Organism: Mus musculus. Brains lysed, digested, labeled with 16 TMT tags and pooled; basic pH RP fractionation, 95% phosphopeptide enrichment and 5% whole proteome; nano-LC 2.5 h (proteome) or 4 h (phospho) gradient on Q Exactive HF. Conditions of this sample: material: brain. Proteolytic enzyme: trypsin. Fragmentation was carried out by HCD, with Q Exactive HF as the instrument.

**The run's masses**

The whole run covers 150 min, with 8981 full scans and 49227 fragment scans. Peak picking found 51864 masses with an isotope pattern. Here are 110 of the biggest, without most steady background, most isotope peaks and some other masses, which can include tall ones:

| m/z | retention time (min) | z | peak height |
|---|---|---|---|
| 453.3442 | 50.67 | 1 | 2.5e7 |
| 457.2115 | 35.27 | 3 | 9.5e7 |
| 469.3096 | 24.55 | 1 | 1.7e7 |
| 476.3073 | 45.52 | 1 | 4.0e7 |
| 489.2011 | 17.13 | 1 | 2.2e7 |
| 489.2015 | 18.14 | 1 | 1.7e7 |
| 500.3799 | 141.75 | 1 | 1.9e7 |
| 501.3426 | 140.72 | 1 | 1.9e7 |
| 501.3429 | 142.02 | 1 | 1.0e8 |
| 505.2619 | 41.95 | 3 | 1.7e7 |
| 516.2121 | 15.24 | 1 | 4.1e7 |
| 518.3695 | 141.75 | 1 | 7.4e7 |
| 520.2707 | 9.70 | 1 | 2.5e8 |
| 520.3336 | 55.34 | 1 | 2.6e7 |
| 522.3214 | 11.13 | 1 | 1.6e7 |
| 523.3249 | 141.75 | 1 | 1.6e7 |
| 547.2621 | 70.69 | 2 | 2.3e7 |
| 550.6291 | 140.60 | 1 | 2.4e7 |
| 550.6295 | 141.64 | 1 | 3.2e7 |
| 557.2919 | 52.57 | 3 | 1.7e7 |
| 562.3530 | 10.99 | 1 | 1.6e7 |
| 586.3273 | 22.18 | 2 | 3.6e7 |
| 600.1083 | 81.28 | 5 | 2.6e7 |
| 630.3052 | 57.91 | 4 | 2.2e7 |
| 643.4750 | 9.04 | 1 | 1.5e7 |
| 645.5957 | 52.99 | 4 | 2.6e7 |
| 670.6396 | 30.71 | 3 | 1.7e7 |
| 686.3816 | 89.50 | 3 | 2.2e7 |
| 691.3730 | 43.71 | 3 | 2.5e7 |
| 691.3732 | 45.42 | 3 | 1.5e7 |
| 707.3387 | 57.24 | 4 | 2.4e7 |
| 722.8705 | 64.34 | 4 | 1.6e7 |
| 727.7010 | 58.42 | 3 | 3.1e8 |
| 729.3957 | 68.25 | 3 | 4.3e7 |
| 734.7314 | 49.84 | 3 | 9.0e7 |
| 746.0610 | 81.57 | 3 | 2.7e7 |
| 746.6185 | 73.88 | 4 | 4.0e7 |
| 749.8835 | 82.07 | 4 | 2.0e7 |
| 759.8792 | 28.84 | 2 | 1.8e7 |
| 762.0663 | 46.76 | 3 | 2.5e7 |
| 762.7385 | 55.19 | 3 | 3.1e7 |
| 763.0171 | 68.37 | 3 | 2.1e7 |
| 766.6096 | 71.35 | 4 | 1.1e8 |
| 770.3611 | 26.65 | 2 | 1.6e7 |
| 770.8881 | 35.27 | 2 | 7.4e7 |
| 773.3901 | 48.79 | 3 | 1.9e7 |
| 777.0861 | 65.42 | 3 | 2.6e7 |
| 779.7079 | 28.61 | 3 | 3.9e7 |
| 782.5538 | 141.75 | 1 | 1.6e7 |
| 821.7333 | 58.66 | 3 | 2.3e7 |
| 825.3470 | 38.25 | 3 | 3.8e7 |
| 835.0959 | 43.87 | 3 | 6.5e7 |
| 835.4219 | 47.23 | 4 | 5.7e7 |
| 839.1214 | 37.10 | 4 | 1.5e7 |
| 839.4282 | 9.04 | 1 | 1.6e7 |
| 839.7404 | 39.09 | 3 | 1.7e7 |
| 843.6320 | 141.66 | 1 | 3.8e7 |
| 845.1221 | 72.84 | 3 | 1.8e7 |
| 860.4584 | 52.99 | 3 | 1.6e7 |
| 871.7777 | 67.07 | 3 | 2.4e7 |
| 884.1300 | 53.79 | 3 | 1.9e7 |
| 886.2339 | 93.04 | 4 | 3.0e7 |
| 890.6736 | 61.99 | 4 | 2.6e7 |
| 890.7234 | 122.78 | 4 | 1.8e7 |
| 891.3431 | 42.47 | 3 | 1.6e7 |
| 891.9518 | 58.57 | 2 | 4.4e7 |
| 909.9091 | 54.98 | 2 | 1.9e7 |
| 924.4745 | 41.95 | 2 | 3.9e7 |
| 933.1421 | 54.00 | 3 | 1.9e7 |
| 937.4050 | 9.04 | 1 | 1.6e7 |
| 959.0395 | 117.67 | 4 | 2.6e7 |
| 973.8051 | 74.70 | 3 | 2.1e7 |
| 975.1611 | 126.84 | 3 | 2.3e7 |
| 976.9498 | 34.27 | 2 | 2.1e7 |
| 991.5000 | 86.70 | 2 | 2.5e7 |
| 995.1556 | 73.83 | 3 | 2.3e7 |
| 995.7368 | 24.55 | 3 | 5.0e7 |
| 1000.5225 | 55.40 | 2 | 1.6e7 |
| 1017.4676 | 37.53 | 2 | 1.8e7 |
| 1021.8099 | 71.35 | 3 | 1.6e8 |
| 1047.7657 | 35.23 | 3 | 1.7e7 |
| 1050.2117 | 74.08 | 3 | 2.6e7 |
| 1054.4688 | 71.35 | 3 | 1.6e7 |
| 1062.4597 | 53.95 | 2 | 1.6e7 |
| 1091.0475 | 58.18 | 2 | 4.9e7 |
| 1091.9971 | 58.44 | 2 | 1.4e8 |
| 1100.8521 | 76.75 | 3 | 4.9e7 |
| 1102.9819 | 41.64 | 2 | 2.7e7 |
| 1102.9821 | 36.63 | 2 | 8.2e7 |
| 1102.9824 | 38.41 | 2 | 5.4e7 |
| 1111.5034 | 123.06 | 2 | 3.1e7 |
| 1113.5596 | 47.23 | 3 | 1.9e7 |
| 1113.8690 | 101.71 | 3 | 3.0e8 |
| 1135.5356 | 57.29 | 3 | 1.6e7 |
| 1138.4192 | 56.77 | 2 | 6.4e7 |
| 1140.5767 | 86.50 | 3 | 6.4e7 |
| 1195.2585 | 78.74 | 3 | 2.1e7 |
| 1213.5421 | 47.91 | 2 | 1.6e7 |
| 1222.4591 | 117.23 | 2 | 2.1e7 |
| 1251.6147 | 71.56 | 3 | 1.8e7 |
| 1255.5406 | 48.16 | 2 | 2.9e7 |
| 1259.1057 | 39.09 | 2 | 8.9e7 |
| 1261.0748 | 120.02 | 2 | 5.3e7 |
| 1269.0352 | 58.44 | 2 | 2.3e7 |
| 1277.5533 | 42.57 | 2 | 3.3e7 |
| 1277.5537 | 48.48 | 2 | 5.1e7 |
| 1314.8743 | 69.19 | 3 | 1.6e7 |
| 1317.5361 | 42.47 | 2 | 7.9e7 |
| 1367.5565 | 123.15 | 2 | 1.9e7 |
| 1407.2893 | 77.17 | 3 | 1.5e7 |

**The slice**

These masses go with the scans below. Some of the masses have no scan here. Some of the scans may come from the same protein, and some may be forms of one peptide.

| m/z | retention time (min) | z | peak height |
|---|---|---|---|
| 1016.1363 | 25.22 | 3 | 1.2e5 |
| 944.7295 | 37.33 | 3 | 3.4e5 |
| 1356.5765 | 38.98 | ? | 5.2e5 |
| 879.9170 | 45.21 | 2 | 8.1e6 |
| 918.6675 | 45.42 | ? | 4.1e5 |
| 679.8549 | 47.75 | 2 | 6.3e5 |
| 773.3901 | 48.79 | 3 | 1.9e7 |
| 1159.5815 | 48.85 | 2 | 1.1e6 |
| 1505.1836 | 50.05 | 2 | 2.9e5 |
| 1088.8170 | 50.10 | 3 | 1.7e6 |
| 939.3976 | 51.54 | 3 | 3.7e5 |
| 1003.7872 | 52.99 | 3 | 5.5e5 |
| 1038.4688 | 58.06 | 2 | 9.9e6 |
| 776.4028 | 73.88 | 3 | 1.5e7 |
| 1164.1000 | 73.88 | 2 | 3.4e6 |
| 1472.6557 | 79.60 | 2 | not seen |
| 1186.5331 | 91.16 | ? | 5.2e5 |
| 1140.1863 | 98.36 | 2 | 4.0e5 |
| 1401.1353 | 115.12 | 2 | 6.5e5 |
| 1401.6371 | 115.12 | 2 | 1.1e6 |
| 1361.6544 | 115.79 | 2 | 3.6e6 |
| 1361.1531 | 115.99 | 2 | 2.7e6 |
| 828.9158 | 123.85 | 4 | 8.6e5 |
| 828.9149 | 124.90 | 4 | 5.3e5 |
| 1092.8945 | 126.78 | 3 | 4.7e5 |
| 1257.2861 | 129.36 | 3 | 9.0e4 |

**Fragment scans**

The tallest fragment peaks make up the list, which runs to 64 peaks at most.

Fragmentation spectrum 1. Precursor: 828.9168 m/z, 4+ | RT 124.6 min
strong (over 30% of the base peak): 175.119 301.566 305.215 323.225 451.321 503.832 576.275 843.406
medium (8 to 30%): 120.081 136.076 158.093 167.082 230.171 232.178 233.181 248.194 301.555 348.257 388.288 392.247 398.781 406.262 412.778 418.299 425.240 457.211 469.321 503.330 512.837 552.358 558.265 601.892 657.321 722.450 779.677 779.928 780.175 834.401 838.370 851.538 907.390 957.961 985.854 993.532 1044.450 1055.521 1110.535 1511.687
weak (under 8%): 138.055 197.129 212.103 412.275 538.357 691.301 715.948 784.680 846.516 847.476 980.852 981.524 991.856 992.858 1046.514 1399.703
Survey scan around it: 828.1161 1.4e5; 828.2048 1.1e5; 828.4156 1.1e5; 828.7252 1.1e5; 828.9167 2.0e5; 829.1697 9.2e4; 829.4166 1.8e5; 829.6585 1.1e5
Likeliest peptide: [+304.2071]-SK[+304.2071]LS[+79.9663]PVLDGVSELRHS[+79.9663]FDGSAADR selected as M+1
Match confidence: 99%
Assigned peaks: 503.832 b4-H3PO4²⁺ | 175.119 y1 | 576.275 y6 | 305.215 cleaved tag | 843.406 y16-H3PO4²⁺ | 120.081 imm F | 657.321 y12-H3PO4²⁺ | 392.247 b1 | 1055.521 y20-H3PO4²⁺ | 469.321 b3²⁺ | 1044.450 y10-H3PO4 | 412.778 b2²⁺ | 838.370 y8 | 552.358 b5-H3PO4²⁺ | 158.093 y1-NH3 | 907.390 y9-H3PO4 | 601.892 b6-H3PO4²⁺ | 558.265 y6-H2O | 425.240 internal PVLD | 1046.514 b23³⁺ | 691.301 y7 | 197.129 internal PV | 715.948 b8-H3PO4²⁺

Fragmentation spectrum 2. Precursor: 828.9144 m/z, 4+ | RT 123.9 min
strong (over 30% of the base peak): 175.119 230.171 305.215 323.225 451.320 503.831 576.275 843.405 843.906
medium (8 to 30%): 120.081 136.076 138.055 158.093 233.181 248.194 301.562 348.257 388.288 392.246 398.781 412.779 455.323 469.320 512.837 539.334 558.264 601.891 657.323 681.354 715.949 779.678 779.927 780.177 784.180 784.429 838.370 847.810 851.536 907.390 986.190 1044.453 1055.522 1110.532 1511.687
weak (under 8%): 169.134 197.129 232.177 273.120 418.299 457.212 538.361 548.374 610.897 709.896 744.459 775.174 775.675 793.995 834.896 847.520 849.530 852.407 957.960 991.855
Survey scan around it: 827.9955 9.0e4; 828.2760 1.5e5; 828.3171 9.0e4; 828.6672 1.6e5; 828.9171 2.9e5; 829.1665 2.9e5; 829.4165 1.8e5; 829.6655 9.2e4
Likeliest peptide: [+304.2071]-SK[+304.2071]LS[+79.9663]PVLDGVSELRHS[+79.9663]FDGSAADR selected as M+1
Match confidence: 99%
Assigned peaks: 576.275 y6 | 175.119 y1 | 503.831 b4-H3PO4²⁺ | 843.906 y16-H3PO4²⁺ 13C | 843.405 y16-H3PO4²⁺ | 305.215 cleaved tag | 715.949 b8-H3PO4²⁺ | 412.779 b2²⁺ | 1055.522 y20-H3PO4²⁺ | 657.323 y12-H3PO4²⁺ | 1044.453 y10-H3PO4 | 120.081 imm F | 392.246 b1 | 907.390 y9-H3PO4 | 558.264 y6-H2O | 158.093 y1-NH3 | 838.370 y8 | 601.891 b6-H3PO4²⁺ | 469.320 b3²⁺ | 169.134 internal PV-CO | 197.129 internal PV | 793.995 b10-H3PO4²⁺ | 273.120 y2-NH3 | 744.459 b9-H3PO4²⁺

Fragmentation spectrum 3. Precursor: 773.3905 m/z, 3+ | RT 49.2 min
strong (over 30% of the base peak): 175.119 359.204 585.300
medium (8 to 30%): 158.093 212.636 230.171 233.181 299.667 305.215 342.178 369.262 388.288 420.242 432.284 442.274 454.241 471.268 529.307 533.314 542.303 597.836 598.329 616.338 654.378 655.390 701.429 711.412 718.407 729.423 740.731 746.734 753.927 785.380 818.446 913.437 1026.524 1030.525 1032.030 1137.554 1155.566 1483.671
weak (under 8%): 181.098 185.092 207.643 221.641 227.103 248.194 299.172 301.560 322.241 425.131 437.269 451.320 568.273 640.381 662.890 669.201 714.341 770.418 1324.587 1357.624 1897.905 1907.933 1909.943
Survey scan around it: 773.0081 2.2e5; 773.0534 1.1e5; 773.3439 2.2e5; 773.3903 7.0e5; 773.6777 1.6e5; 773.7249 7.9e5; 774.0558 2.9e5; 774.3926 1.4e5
Likeliest peptide: [+304.2071]-K[+304.2071]GS[+79.9663]SDELQAEPEPSR
Match confidence: 99%
Assigned peaks: 585.300 y5 | 359.204 y3 | 175.119 y1 | 342.178 y3-NH3 | 533.314 b5-H3PO4²⁺ | 1155.566 y10 | 718.407 b8-H3PO4²⁺ | 305.215 cleaved tag | 785.380 y7 | 740.731 p-H3PO4³⁺ | 1026.524 y9 | 597.836 b6-H3PO4²⁺ | 432.284 b3-H3PO4²⁺ | 1483.671 y14-H3PO4 | 369.262 b1²⁺ | 654.378 b7-H3PO4²⁺ | 753.927 b9-H3PO4²⁺ | 1137.554 y10-H2O | 913.437 y8 | 158.093 y1-NH3 | 818.446 b10-H3PO4²⁺ | 185.092 internal PS | 568.273 y5-NH3 | 714.341 y6 | 227.103 internal EP | 1357.624 y12

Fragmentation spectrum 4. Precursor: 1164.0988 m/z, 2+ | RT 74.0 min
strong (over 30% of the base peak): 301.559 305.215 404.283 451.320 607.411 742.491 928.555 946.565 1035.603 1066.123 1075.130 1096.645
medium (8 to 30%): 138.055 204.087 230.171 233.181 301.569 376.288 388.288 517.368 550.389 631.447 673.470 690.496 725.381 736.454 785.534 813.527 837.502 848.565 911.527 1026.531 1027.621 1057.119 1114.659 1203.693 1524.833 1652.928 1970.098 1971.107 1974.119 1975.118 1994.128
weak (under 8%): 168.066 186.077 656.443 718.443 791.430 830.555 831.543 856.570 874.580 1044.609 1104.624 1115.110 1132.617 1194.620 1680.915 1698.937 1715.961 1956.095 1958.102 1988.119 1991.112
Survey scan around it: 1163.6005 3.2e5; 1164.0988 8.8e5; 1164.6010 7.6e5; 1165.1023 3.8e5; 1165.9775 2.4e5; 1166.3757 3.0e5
Likeliest peptide: [+304.2071]-VIRS[+79.9663]ADVS[+79.9663]PTTEGVK[+304.2071]
Match confidence: 90%
Lower-ranked matches: [+304.2071]-VIRS[+79.9663]ADVSPT[+79.9663]TEGVK[+304.2071] (5%)
Assigned peaks, assuming the first: 451.320 y1 | 928.555 b6-H3PO4 | 607.411 y3 | 305.215 cleaved tag | 404.283 b1 | 1035.603 y7 | 742.491 b4-H3PO4 | 673.470 b3 | 837.502 y5 | 813.527 b5-H3PO4 | 517.368 b2 | 1203.693 y9-H3PO4 | 550.389 y2 | 736.454 y4 | 376.288 a1 | 1026.531 b6 | 1027.621 b7-H3PO4 | 718.443 y4-H2O | 1104.624 y8-H3PO4 | 1194.620 b8-H3PO4 | 1115.110 p-H3PO4²⁺ | 656.443 b3-NH3

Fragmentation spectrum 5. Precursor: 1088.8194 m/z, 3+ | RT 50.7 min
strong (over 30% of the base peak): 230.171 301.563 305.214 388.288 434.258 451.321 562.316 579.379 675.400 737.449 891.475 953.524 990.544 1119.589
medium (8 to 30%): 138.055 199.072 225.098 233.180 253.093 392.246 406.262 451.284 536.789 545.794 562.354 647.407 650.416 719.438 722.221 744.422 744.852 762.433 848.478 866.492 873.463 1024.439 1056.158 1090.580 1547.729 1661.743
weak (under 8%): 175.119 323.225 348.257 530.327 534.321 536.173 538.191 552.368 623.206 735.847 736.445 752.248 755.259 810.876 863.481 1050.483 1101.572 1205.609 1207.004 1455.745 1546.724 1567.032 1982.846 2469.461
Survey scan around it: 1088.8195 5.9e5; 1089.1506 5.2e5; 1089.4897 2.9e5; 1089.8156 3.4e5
Likeliest peptide: [+304.2071]-EQLSEVEGS[+79.9663]GEDDQGDDHSESAQK[+304.2071]
Match confidence: 99%
Assigned peaks: 451.321 y1 | 891.475 b5 | 434.258 b1 | 562.316 b2 | 737.449 y4 | 675.400 b3 | 953.524 y6 | 305.214 cleaved tag | 990.544 b6 | 579.379 y2 | 1119.589 b7 | 650.416 y3 | 866.492 y5 | 762.433 b4 | 225.098 internal HS | 406.262 a1 | 1090.580 y7 | 873.463 b5-H2O | 253.093 internal DH | 744.422 b4-H2O | 562.354 y2-NH3 | 744.852 y11-NH3²⁺ | 647.407 a3 | 545.794 y7²⁺ | 848.478 y5-H2O | 1056.158 p-H3PO4³⁺ | 536.789 y7-H2O²⁺ | 1547.729 b12-H3PO4 13C | 1661.743 b13-H3PO4 | 719.438 y4-H2O | 1024.439 y17-H3PO4²⁺ | 863.481 a5 | 810.876 y12²⁺ | 1101.572 b7-H2O | 1546.724 b12-H3PO4 | 534.321 a2 | 1205.609 y8

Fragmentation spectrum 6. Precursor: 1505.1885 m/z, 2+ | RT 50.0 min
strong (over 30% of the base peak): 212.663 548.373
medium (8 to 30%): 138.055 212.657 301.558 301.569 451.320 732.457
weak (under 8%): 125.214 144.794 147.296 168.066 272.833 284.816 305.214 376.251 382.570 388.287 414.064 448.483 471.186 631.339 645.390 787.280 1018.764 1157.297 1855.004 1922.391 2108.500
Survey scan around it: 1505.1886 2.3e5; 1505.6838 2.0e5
Likeliest peptide: [+304.2071]-AM[+15.9949]GDEDSGDS[+79.9663]DTS[+79.9663]PK[+304.2071]PSPK[+304.2071]
Match confidence: 15%
Lower-ranked matches: [+304.2071]-AM[+15.9949]GDEDS[+79.9663]GDSDTS[+79.9663]PK[+304.2071]PSPK[+304.2071] (15%); [+304.2071]-AM[+15.9949]GDEDSGDSDT[+79.9663]S[+79.9663]PK[+304.2071]PSPK[+304.2071] (15%); [+304.2071]-AM[+15.9949]GDEDS[+79.9663]GDS[+79.9663]DTSPK[+304.2071]PSPK[+304.2071] (5%)
Assigned peaks, assuming the first: 548.373 y2 | 732.457 y4 | 451.320 y1 | 305.214 cleaved tag | 631.339 b4-CH4SO | 376.251 b1

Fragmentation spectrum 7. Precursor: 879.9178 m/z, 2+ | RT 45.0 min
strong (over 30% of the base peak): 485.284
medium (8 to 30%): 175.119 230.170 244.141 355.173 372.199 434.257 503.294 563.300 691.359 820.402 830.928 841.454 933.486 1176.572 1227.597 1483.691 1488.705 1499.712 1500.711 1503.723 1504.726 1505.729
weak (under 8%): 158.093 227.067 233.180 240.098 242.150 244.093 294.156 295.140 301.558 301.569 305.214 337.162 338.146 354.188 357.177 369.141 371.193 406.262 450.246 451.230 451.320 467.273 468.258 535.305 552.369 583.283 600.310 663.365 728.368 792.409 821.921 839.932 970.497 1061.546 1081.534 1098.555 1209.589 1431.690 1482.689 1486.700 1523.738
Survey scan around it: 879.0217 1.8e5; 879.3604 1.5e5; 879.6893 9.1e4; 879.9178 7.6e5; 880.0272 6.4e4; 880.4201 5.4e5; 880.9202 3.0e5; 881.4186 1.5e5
Likeliest peptide: [+304.2071]-EEQELQDIQS[+79.9663]R
Match confidence: 99%
Assigned peaks: 485.284 y4-H3PO4 | 830.928 p-H3PO4²⁺ | 434.257 b1 | 820.402 b4 | 1176.572 b7 | 841.454 y7-H3PO4 | 175.119 y1 | 933.486 b5 | 563.300 b2 | 691.359 b3 | 372.199 y3-H3PO4 | 1227.597 y10-H3PO4 | 244.141 y2-H3PO4 | 305.214 cleaved tag | 600.310 y5-H3PO4 | 406.262 a1 | 1098.555 y9-H3PO4 | 1061.546 b6 | 792.409 a4 | 357.177 internal LQD | 158.093 y1-NH3 | 244.093 internal QD | 728.368 y6-H3PO4 | 535.305 a2 | 970.497 y8-H3PO4 | 242.150 internal LQ | 663.365 a3 | 371.193 internal QEL

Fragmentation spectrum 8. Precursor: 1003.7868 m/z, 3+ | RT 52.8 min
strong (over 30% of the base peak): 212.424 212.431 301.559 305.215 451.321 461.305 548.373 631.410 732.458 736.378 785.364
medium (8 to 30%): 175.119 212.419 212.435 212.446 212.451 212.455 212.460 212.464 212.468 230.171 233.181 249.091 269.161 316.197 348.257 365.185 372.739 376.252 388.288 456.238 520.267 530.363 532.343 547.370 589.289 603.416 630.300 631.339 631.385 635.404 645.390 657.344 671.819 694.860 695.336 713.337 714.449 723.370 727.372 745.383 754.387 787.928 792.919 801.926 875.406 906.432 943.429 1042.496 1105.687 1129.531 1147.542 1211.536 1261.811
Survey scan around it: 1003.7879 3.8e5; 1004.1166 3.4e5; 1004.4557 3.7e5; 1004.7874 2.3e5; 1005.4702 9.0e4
Likeliest peptide: [+304.2071]-AM[+15.9949]GDEDS[+79.9663]GDSDTS[+79.9663]PK[+304.2071]PSPK[+304.2071]
Match confidence: 25%
Lower-ranked matches: [+304.2071]-AM[+15.9949]GDEDS[+79.9663]GDS[+79.9663]DTSPK[+304.2071]PSPK[+304.2071] (20%); [+304.2071]-AM[+15.9949]GDEDSGDS[+79.9663]DTS[+79.9663]PK[+304.2071]PSPK[+304.2071] (20%); [+304.2071]-AM[+15.9949]GDEDSGDSDT[+79.9663]S[+79.9663]PK[+304.2071]PSPK[+304.2071] (10%)
Assigned peaks, assuming the first: 548.373 y2 | 732.458 y4 | 305.215 cleaved tag | 451.321 y1 | 631.410 y6²⁺ | 376.252 b1 | 631.339 b4-CH4SO | 348.257 a1 | 530.363 y2-H2O | 875.406 b6-CH4SO | 635.404 y3 | 714.449 y4-H2O | 1261.811 y6 | 695.336 b4

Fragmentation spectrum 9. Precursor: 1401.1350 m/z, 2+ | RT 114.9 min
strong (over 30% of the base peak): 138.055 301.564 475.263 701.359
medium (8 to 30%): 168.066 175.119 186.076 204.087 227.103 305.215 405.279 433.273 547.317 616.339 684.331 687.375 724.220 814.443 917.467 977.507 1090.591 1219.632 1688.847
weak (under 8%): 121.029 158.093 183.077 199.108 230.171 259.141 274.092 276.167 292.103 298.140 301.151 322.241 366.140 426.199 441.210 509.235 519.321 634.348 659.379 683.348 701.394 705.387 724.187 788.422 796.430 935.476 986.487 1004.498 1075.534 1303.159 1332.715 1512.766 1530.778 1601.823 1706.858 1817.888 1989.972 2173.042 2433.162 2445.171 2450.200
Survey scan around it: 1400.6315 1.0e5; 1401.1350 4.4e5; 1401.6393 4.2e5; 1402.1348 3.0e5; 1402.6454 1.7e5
Likeliest peptide: [+304.2071]-QNSAT[+79.9663]ESAES[+79.9663]IEIYIPEAQTR
Match confidence: 75%
Lower-ranked matches: [+304.2071]-QNSATES[+79.9663]AES[+79.9663]IEIYIPEAQTR (15%); [+304.2071]-QNS[+79.9663]ATESAES[+79.9663]IEIYIPEAQTR (10%)
Assigned peaks, assuming the first: 701.359 y6 | 475.263 y4 | 433.273 b1 | 977.507 y8 | 547.317 b2 | 616.339 b3-H2O | 814.443 y7 | 1090.591 y9 | 684.331 y6-NH3 | 227.103 internal PE | 687.375 b4-H2O | 175.119 y1 | 1219.632 y10 | 305.215 cleaved tag | 1688.847 y15-H3PO4 | 405.279 a1 | 917.467 b6-H3PO4 | 683.348 y6-H2O | 1004.498 b7-H3PO4 | 788.422 b5-H3PO4 | 1332.715 y11 | 426.199 internal PEAQ | 1530.778 y13-H3PO4 | 259.141 y2-NH3 | 298.140 internal PEA | 1075.534 b8-H3PO4 | 158.093 y1-NH3 | 199.108 internal PE-CO | 1601.823 y14-H3PO4 | 519.321 a2 | 705.387 b4 | 276.167 y2 | 796.430 y7-H2O | 301.151 internal AQT | 634.348 b3 | 1817.888 y16-H3PO4

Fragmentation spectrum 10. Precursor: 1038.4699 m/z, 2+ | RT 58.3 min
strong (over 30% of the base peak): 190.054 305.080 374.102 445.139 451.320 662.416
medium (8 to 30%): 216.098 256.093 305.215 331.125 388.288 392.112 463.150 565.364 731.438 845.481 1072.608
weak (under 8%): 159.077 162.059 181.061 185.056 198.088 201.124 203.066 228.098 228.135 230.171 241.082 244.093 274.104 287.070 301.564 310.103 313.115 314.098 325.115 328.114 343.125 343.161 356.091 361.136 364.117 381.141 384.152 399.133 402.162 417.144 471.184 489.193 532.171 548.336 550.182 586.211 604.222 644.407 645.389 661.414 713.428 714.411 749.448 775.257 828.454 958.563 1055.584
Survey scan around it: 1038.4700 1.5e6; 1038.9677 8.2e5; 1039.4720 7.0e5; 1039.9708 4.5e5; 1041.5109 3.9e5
Likeliest peptide: [+42.0106]-M[+15.9949]DSASQDINLNS[+79.9663]PNK[+304.2071]
Match confidence: 99%
Assigned peaks: 190.054 b1 | 662.416 y3 | 374.102 b3-H2O | 451.320 y1 | 445.139 b4-H2O | 305.080 b2 | 845.481 y5-H3PO4 | 731.438 y4-H3PO4 | 392.112 b3 | 331.125 internal SQD | 305.215 cleaved tag | 256.093 internal DSA-H2O | 565.364 y2 | 216.098 internal SQ | 463.150 b4 | 1072.608 y7-H3PO4 | 244.093 internal QD | 548.336 y2-NH3 | 361.136 internal DSAS | 228.135 internal IN | 162.059 a1 | 364.117 a3 | 203.066 internal DS | 402.162 internal ASQD | 185.056 internal DS-H2O | 550.182 b5 | 645.389 y3-NH3 | 313.115 internal SQD-H2O | 241.082 b2-CH4SO | 644.407 y3-H2O | 532.171 b5-H2O | 958.563 y6-H3PO4 | 274.104 internal DSA | 287.070 b2-H2O | 775.257 b7-H2O | 343.161 internal DIN | 159.077 internal SA | 198.088 internal SQ-H2O | 328.114 b3-CH4SO

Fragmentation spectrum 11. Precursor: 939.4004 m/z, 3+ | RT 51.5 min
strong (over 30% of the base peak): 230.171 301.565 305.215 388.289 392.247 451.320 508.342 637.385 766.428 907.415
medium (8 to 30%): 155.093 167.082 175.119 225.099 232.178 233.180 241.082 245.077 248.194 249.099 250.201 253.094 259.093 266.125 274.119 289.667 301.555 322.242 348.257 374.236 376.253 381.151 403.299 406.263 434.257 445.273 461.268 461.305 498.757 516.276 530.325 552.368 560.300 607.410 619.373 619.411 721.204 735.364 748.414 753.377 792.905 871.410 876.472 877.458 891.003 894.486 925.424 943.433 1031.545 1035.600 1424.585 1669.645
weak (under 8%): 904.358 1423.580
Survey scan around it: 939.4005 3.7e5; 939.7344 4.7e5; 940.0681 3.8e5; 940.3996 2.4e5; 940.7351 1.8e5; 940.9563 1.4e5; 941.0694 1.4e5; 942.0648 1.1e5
Likeliest peptide: [+304.2071]-SS[+79.9663]YEGDEEEEMDHQEEGK[+304.2071]
Match confidence: 85%
Lower-ranked matches: [+304.2071]-S[+79.9663]SYEGDEEEEMDHQEEGK[+304.2071] (10%)
Assigned peaks, assuming the first: 451.320 y1 | 305.215 cleaved tag | 508.342 y2 | 637.385 y3 | 392.247 b1 | 766.428 y4 | 877.458 y5-NH3 | 894.486 y5 | 461.268 b2-H3PO4 | 1031.545 y6 | 516.276 y6²⁺ | 925.424 b6-H3PO4 | 876.472 y5-H2O | 748.414 y4-H2O | 619.373 y3-H2O | 381.151 internal DHQ | 753.377 b4-H3PO4

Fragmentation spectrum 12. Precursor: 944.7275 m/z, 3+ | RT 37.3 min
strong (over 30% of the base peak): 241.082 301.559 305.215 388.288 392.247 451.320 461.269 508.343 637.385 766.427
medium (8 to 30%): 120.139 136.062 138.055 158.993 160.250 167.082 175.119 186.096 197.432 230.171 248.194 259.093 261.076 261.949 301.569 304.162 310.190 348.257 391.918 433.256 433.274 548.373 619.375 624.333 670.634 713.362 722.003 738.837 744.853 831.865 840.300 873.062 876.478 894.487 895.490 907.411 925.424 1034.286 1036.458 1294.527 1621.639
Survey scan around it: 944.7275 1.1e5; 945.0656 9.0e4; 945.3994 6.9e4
Compared with scan 11, the neutral mass is about 15.98 Da heavier. Shared peaks include scan 11's b1, y1, y2, y3, y4 and y5.
Likeliest peptide: [+304.2071]-SS[+79.9663]YEGDEEEEM[+15.9949]DHQEEGK[+304.2071]
Match confidence: 95%
Lower-ranked matches: [+304.2071]-S[+79.9663]SYEGDEEEEM[+15.9949]DHQEEGK[+304.2071] (5%)
Assigned peaks, assuming the first: 305.215 cleaved tag | 451.320 y1 | 508.343 y2 | 766.427 y4 | 392.247 b1 | 637.385 y3 | 461.269 b2-H3PO4 | 876.478 y5-H2O | 895.490 y5 13C | 925.424 b6-H3PO4 | 894.487 y5 | 619.375 y3-H2O | 831.865 y11-H2O²⁺ | 624.333 b3-H3PO4 | 310.190 y3-H2O²⁺

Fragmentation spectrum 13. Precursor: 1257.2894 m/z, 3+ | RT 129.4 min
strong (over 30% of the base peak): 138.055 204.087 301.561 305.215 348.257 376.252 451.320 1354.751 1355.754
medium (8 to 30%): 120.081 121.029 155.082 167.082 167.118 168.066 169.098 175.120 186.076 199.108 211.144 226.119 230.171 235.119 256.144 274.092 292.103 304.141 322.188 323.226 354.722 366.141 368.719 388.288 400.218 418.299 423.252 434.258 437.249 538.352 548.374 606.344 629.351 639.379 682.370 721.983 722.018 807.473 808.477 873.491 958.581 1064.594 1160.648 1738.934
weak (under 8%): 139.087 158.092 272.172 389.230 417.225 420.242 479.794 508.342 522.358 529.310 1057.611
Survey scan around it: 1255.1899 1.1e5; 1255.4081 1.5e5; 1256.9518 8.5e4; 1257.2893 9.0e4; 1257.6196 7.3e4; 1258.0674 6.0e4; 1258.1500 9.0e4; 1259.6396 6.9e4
Likeliest peptide: [+304.2071]-APPS[+79.9663]PHIAPS[+79.9663]PWGPSSPTGQPPPGAQSSVVIFR selected as M+2
Match confidence: 55%
Lower-ranked matches: [+304.2071]-APPS[+79.9663]PHIAPSPWGPSS[+79.9663]PTGQPPPGAQSSVVIFR selected as M+2 (20%); [+304.2071]-APPS[+79.9663]PHIAPSPWGPS[+79.9663]SPTGQPPPGAQSSVVIFR selected as M+2 (10%); [+304.2071]-APPS[+79.9663]PHIAPSPWGPSSPT[+79.9663]GQPPPGAQSSVVIFR selected as M+2 (5%)
Assigned peaks, assuming the first: 376.252 b1 | 1355.754 y13 13C | 1354.751 y13 | 348.257 a1 | 305.215 cleaved tag | 175.120 y1 | 1160.648 y11 | 437.249 b6-H3PO4²⁺ | 639.379 b4-H3PO4 | 629.351 y12²⁺ | 120.081 imm F | 873.491 b6-H3PO4 | 322.188 y2 | 226.119 internal PGA | 808.477 y7 13C | 807.473 y7 | 158.092 y1-NH3 | 529.310 b8-H3PO4²⁺ | 1057.611 b8-H3PO4

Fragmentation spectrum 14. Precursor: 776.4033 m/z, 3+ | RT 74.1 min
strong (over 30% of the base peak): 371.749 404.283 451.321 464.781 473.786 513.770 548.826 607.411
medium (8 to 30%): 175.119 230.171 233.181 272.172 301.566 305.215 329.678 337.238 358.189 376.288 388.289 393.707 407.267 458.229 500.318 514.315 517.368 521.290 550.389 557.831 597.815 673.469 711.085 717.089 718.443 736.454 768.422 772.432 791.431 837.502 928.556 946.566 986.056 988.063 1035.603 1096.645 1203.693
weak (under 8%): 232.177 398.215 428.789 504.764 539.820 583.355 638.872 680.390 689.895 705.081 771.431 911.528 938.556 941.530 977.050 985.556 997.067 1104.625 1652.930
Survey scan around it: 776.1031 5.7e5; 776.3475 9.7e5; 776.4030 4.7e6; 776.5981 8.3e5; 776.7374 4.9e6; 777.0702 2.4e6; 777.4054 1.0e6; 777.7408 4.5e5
The same neutral mass as scan 4, at another charge and at about the same time. Shared peaks include that scan's b2, b3, y1, y2, y3, y4, y5 and y7.
Likeliest peptide: [+304.2071]-VIRS[+79.9663]ADVS[+79.9663]PTTEGVK[+304.2071]
Match confidence: 99%
Assigned peaks: 451.321 y1 | 464.781 b6-H3PO4²⁺ | 607.411 y3 | 513.770 b6²⁺ | 404.283 b1 | 371.749 b4-H3PO4²⁺ | 1035.603 y7 | 928.556 b6-H3PO4 | 597.815 b8-H3PO4²⁺ | 736.454 y4 | 337.238 b3²⁺ | 305.215 cleaved tag | 837.502 y5 | 517.368 b2 | 550.389 y2 | 407.267 b5-H3PO4²⁺ | 376.288 a1 | 718.443 y4-H2O | 673.469 b3 | 1203.693 y9-H3PO4 | 514.315 b7-H3PO4²⁺ | 504.764 b6-H2O²⁺ | 1104.625 y8-H3PO4 | 938.556 y6

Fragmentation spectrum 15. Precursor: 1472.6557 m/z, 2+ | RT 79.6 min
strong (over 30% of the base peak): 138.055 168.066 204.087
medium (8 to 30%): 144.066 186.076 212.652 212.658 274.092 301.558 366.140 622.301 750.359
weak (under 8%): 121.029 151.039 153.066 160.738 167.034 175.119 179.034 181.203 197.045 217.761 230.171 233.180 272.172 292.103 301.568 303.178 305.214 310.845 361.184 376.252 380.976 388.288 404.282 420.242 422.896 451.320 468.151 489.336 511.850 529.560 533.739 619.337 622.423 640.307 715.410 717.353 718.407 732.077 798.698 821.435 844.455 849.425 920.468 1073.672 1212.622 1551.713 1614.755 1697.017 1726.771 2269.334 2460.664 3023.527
Likeliest peptide: [+304.2071]-DSDQVAQS[+79.9663]DGEESPAAEEQLLGER
Match confidence: 70%
Lower-ranked matches: [+304.2071]-DSDQVAQSDGEES[+79.9663]PAAEEQLLGER (20%)
Assigned peaks, assuming the first: 750.359 b4 | 622.301 b3 | 420.242 b1 | 849.425 b5 | 305.214 cleaved tag | 175.119 y1 | 1212.622 y11 | 1614.755 y15 | 361.184 y3 | 715.410 y6 | 821.435 a5 | 844.455 y7 | 920.468 b6

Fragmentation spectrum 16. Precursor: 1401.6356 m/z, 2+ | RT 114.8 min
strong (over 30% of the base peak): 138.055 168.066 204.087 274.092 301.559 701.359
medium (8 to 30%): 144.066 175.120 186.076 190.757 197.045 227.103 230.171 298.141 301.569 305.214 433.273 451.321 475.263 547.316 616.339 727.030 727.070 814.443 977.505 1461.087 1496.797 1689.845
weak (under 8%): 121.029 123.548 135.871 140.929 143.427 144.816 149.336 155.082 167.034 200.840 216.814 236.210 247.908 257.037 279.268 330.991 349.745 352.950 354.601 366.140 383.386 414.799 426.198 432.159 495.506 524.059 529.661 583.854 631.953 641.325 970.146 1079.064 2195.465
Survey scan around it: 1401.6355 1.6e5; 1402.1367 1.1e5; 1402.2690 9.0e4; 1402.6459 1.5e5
Likeliest peptide: [+304.2071]-QNS[+79.9663]AT[+79.9663]ESAESIEIYIPEAQTR selected as M+1
Match confidence: 35%
Lower-ranked matches: [+304.2071]-QNS[+79.9663]ATES[+79.9663]AESIEIYIPEAQTR selected as M+1 (20%); [+304.2071]-QNS[+79.9663]ATESAES[+79.9663]IEIYIPEAQTR selected as M+1 (20%)
Assigned peaks, assuming the first: 701.359 y6 | 475.263 y4 | 814.443 y7 | 175.120 y1 | 977.505 y8 | 547.316 b2 | 433.273 b1 | 305.214 cleaved tag | 616.339 b3-H3PO4 | 1689.845 y15-NH3

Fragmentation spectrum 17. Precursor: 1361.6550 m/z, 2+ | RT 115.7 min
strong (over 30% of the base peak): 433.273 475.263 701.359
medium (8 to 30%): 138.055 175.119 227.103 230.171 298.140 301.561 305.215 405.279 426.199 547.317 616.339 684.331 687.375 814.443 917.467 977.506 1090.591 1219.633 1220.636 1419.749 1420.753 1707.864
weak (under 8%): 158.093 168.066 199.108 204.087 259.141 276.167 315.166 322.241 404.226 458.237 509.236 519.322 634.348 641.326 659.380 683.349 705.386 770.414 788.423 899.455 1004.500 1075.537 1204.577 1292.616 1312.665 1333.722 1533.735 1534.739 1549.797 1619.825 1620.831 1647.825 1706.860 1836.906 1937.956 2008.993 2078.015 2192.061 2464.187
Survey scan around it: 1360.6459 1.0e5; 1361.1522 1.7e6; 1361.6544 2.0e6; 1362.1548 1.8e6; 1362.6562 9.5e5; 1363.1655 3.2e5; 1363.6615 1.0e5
Likeliest peptide: [+304.2071]-QNSAT[+79.9663]ESAESIEIYIPEAQTR selected as M+1
Match confidence: 98%
Assigned peaks: 701.359 y6 | 475.263 y4 | 433.273 b1 | 616.339 b3-H2O | 977.506 y8 | 547.317 b2 | 814.443 y7 | 1090.591 y9 | 175.119 y1 | 1420.753 y12 13C | 687.375 b4-H2O | 684.331 y6-NH3 | 405.279 a1 | 227.103 internal PE | 1707.864 y15 13C | 426.199 internal PEAQ | 298.140 internal PEA | 917.467 b6-H3PO4 | 1220.636 y10 13C | 1419.749 y12 | 1219.633 y10 | 305.215 cleaved tag | 259.141 y2-NH3 | 1706.860 y15 | 276.167 y2 | 1620.831 y14 13C | 788.423 b5-H3PO4 | 1204.577 b9-H3PO4 | 683.349 y6-H2O | 519.322 a2 | 1075.537 b8-H3PO4 | 199.108 internal PE-CO | 1004.500 b7-H3PO4 | 158.093 y1-NH3 | 1534.739 b12-H3PO4 13C | 634.348 b3 | 404.226 y3 | 458.237 y4-NH3 | 1619.825 y14 | 705.386 b4 | 1533.735 b12-H3PO4

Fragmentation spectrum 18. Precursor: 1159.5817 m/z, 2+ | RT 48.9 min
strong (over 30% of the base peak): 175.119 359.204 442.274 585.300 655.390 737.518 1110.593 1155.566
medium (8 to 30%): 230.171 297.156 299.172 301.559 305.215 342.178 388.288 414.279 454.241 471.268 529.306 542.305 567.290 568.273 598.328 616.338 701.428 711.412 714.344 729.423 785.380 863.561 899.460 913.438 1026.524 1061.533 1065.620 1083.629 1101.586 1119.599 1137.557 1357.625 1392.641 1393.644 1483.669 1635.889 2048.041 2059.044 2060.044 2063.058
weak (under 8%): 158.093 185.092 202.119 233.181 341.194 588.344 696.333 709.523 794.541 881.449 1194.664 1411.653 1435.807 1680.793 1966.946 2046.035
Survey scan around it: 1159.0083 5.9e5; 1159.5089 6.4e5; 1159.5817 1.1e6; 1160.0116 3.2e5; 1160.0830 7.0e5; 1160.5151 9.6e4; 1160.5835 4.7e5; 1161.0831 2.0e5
Same neutral mass as scan 3, at another charge and at about the same time. Recurring here: that scan's y3, y5, y6, y7, y8, y9, y10 and y12.
Likeliest peptide: [+304.2071]-K[+304.2071]GS[+79.9663]SDELQAEPEPSR
Match confidence: 98%
Assigned peaks: 585.300 y5 | 359.204 y3 | 1110.593 p-H3PO4²⁺ | 1155.566 y10 | 175.119 y1 | 737.518 b1 | 342.178 y3-NH3 | 305.215 cleaved tag | 1026.524 y9 | 1065.620 b5-H3PO4 | 1357.625 y12 | 1137.557 y10-H2O | 785.380 y7 | 863.561 b3-H3PO4 | 1483.669 y14-H3PO4 | 1635.889 b10-H3PO4 | 913.438 y8 | 568.273 y5-NH3 | 567.290 y5-H2O | 714.344 y6 | 158.093 y1-NH3 | 709.523 a1 | 1194.664 b6-H3PO4 | 1435.807 b8-H3PO4 | 794.541 b2 | 341.194 y3-H2O | 696.333 y6-H2O | 185.092 internal PS

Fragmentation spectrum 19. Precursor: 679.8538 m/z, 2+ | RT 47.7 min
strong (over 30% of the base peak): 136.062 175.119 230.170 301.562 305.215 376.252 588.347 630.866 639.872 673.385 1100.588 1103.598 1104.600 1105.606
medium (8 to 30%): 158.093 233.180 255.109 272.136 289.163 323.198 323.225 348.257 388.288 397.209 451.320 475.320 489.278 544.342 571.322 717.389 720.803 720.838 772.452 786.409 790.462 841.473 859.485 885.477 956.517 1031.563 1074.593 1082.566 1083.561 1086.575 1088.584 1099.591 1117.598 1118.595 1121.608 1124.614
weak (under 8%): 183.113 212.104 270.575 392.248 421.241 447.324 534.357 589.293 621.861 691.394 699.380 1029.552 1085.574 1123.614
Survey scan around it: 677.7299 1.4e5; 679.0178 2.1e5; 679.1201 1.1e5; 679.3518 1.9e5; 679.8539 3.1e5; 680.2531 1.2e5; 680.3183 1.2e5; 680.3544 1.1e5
Likeliest peptide: [+304.2071]-AVS[+79.9663]EVSINR
Match confidence: 99%
Assigned peaks: 630.866 p-H3PO4²⁺ | 175.119 y1 | 588.347 y5 | 376.252 b1 | 305.215 cleaved tag | 673.385 b4-H3PO4 | 272.136 y2-NH3 | 859.485 b6-H3PO4 | 348.257 a1 | 489.278 y4 | 544.342 b3-H3PO4 | 885.477 y8-H3PO4 | 717.389 y6 | 475.320 b2 | 772.452 b5-H3PO4 | 158.093 y1-NH3 | 786.409 y7-H3PO4 | 571.322 y5-NH3 | 289.163 y2 | 447.324 a2 | 699.380 y6-H2O

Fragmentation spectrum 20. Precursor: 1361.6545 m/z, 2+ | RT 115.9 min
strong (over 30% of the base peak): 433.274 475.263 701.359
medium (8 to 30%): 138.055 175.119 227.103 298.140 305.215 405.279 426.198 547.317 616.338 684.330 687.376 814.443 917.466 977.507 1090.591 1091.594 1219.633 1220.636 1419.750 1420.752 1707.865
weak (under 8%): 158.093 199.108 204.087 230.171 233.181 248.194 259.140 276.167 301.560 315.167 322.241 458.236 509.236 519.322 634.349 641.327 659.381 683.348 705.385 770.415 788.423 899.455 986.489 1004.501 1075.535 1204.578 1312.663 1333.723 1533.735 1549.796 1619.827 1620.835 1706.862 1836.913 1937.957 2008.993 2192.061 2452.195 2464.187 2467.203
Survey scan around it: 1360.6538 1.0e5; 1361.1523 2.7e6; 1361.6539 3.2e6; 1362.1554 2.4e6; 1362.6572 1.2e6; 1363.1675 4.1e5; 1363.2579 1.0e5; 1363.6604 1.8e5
Likeliest peptide: [+304.2071]-QNSAT[+79.9663]ESAESIEIYIPEAQTR selected as M+1
Match confidence: 95%
Assigned peaks: 701.359 y6 | 475.263 y4 | 433.274 b1 | 616.338 b3-H2O | 547.317 b2 | 814.443 y7 | 977.507 y8 | 175.119 y1 | 1091.594 y9 13C | 687.376 b4-H2O | 1090.591 y9 | 1420.752 y12 13C | 1707.865 y15 13C | 684.330 y6-NH3 | 405.279 a1 | 227.103 internal PE | 1220.636 y10 13C | 298.140 internal PEA | 1219.633 y10 | 426.198 internal PEAQ | 1419.750 y12 | 305.215 cleaved tag | 917.466 b6-H3PO4 | 199.108 internal PE-CO | 788.423 b5-H3PO4 | 1204.578 b9-H3PO4 | 259.140 y2-NH3 | 1620.835 y14 13C | 1706.862 y15 | 158.093 y1-NH3 | 634.349 b3 | 1533.735 b12-H3PO4 | 683.348 y6-H2O | 276.167 y2 | 1004.501 b7-H3PO4 | 1075.535 b8-H3PO4 | 519.322 a2 | 705.385 b4 | 458.236 y4-NH3 | 1619.827 y14

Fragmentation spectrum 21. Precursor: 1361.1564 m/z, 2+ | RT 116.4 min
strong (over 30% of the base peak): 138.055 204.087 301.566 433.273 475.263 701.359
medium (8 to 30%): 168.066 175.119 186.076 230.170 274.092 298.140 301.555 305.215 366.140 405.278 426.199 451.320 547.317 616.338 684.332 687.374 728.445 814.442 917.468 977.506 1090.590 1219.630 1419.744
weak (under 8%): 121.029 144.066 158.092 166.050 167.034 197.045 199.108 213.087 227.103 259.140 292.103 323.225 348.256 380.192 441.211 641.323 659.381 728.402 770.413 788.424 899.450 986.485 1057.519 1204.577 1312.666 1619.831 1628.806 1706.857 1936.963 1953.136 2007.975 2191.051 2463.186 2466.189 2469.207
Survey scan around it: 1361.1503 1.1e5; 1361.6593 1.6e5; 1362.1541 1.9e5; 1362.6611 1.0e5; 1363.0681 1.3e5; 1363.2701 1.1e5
Likeliest peptide: [+304.2071]-QNS[+79.9663]ATESAESIEIYIPEAQTR
Match confidence: 98%
Assigned peaks: 701.359 y6 | 433.273 b1 | 475.263 y4 | 616.338 b3-H3PO4 | 1090.590 y9 | 547.317 b2 | 977.506 y8 | 814.442 y7 | 175.119 y1 | 305.215 cleaved tag | 684.332 y6-NH3 | 1219.630 y10 | 298.140 internal PEA | 426.199 internal PEAQ | 1419.744 y12 | 687.374 b4-H3PO4 | 405.278 a1 | 917.468 b6-H3PO4 | 1706.857 y15 | 227.103 internal PE | 199.108 internal PE-CO | 1619.831 y14 | 1204.577 b9-H3PO4 | 2191.051 y20-H3PO4 | 788.424 b5-H3PO4 | 158.092 y1-NH3 | 2007.975 y18 | 259.140 y2-NH3 | 1936.963 y17

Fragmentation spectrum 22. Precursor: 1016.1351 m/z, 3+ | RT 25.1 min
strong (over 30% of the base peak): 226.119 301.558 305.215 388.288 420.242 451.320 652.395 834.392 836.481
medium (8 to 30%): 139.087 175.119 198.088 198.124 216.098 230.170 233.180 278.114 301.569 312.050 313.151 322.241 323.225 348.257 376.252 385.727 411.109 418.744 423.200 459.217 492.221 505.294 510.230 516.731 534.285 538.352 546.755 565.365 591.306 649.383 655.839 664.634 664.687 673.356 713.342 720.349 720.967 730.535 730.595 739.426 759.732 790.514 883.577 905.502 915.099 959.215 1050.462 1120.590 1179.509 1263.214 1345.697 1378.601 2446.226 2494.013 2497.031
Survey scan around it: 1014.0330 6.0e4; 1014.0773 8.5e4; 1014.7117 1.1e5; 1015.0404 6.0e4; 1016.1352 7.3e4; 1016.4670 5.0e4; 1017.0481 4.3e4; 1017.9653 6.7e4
Likeliest peptide: [+304.2071]-DGGGENTDEAQPQPQSQS[+79.9663]PSSNK[+304.2071]
Match confidence: 98%
Assigned peaks: 836.481 y5 | 451.320 y1 | 420.242 b1 | 834.392 b6 | 305.215 cleaved tag | 652.395 y3 | 1378.601 b11 | 313.151 internal PQS | 720.349 b5 | 673.356 y10-H3PO4²⁺ | 418.744 y5²⁺ | 1050.462 b8 | 565.365 y2 | 905.502 y6-H3PO4 | 534.285 b3 | 591.306 b4 | 1345.697 y10-H3PO4 | 1120.590 y8-H3PO4 | 1179.509 b9 | 739.426 y4 | 713.342 y10-H2O²⁺

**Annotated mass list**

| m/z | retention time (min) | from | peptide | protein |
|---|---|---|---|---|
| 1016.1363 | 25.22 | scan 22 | [+304.2071]-DGGGENTDEAQPQPQSQS[+79.9663]PSSNK[+304.2071] | Ppp2r5d |
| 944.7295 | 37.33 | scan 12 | [+304.2071]-SS[+79.9663]YEGDEEEEM[+15.9949]DHQEEGK[+304.2071] (site uncertain) | Usp4 |
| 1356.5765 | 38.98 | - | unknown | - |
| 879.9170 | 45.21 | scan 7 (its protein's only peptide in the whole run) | [+304.2071]-EEQELQDIQS[+79.9663]R | Gpm6b (rests on one peptide) |
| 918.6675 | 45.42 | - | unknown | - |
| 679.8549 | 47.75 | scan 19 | [+304.2071]-AVS[+79.9663]EVSINR | Dlgap1 |
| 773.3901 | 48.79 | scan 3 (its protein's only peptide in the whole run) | [+304.2071]-K[+304.2071]GS[+79.9663]SDELQAEPEPSR | Dlg1 (rests on one peptide) |
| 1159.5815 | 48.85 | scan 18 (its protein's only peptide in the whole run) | [+304.2071]-K[+304.2071]GS[+79.9663]SDELQAEPEPSR | Dlg1 (rests on one peptide) |
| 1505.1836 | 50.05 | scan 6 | [+304.2071]-AM[+15.9949]GDEDSGDS[+79.9663]DTS[+79.9663]PK[+304.2071]PSPK[+304.2071] (only a guess) | Dlgap1, if the peptide is right |
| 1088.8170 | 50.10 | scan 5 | [+304.2071]-EQLSEVEGS[+79.9663]GEDDQGDDHSESAQK[+304.2071] | Usp4 |
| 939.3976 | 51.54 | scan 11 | [+304.2071]-SS[+79.9663]YEGDEEEEMDHQEEGK[+304.2071] (site uncertain) | Usp4 |
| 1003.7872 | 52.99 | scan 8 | [+304.2071]-AM[+15.9949]GDEDS[+79.9663]GDSDTS[+79.9663]PK[+304.2071]PSPK[+304.2071] (only a guess) | Dlgap1, if the peptide is right |
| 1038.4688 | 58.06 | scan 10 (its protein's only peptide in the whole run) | [+42.0106]-M[+15.9949]DSASQDINLNS[+79.9663]PNK[+304.2071] | Tpd52l2 (rests on one peptide) |
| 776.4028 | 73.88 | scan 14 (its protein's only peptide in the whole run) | [+304.2071]-VIRS[+79.9663]ADVS[+79.9663]PTTEGVK[+304.2071] | Trim2 (rests on one peptide) |
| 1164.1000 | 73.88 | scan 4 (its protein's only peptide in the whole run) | [+304.2071]-VIRS[+79.9663]ADVS[+79.9663]PTTEGVK[+304.2071] (site uncertain) | Trim2 (rests on one peptide) |
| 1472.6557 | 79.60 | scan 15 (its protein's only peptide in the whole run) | [+304.2071]-DSDQVAQS[+79.9663]DGEESPAAEEQLLGER (site uncertain) | Sec31a (rests on one peptide) |
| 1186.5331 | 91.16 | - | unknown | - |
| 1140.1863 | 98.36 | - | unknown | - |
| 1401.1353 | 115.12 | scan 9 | [+304.2071]-QNSAT[+79.9663]ESAES[+79.9663]IEIYIPEAQTR (site uncertain) | Dlgap1 |
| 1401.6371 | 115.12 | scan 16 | [+304.2071]-QNS[+79.9663]AT[+79.9663]ESAESIEIYIPEAQTR selected as M+1 (only a guess) | Dlgap1, if the peptide is right |
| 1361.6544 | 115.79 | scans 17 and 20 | [+304.2071]-QNSAT[+79.9663]ESAESIEIYIPEAQTR selected as M+1 | Dlgap1 |
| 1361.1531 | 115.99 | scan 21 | [+304.2071]-QNS[+79.9663]ATESAESIEIYIPEAQTR | Dlgap1 |
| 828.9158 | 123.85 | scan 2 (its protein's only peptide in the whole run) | [+304.2071]-SK[+304.2071]LS[+79.9663]PVLDGVSELRHS[+79.9663]FDGSAADR selected as M+1 | Tbr1 (rests on one peptide) |
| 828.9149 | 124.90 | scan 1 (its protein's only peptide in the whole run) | [+304.2071]-SK[+304.2071]LS[+79.9663]PVLDGVSELRHS[+79.9663]FDGSAADR selected as M+1 | Tbr1 (rests on one peptide) |
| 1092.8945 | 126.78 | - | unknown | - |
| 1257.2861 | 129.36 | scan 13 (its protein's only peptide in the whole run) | [+304.2071]-APPS[+79.9663]PHIAPS[+79.9663]PWGPSSPTGQPPPGAQSSVVIFR selected as M+2 (site uncertain) | Psd (rests on one peptide) |

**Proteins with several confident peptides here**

- Scans 5, 11 and 12: 2 peptides of Ubiquitin carboxyl-terminal hydrolase 4 (Usp4, P35123). These scans cover residues 654-695 of its 962 residues.
- Scans 9, 17, 19, 20 and 21: 2 peptides of Disks large-associated protein 1 (Dlgap1, Q9D415). These scans cover residues 416-424 and 971-991 of its 992 residues. Scans 6, 8 and 16 may belong here too.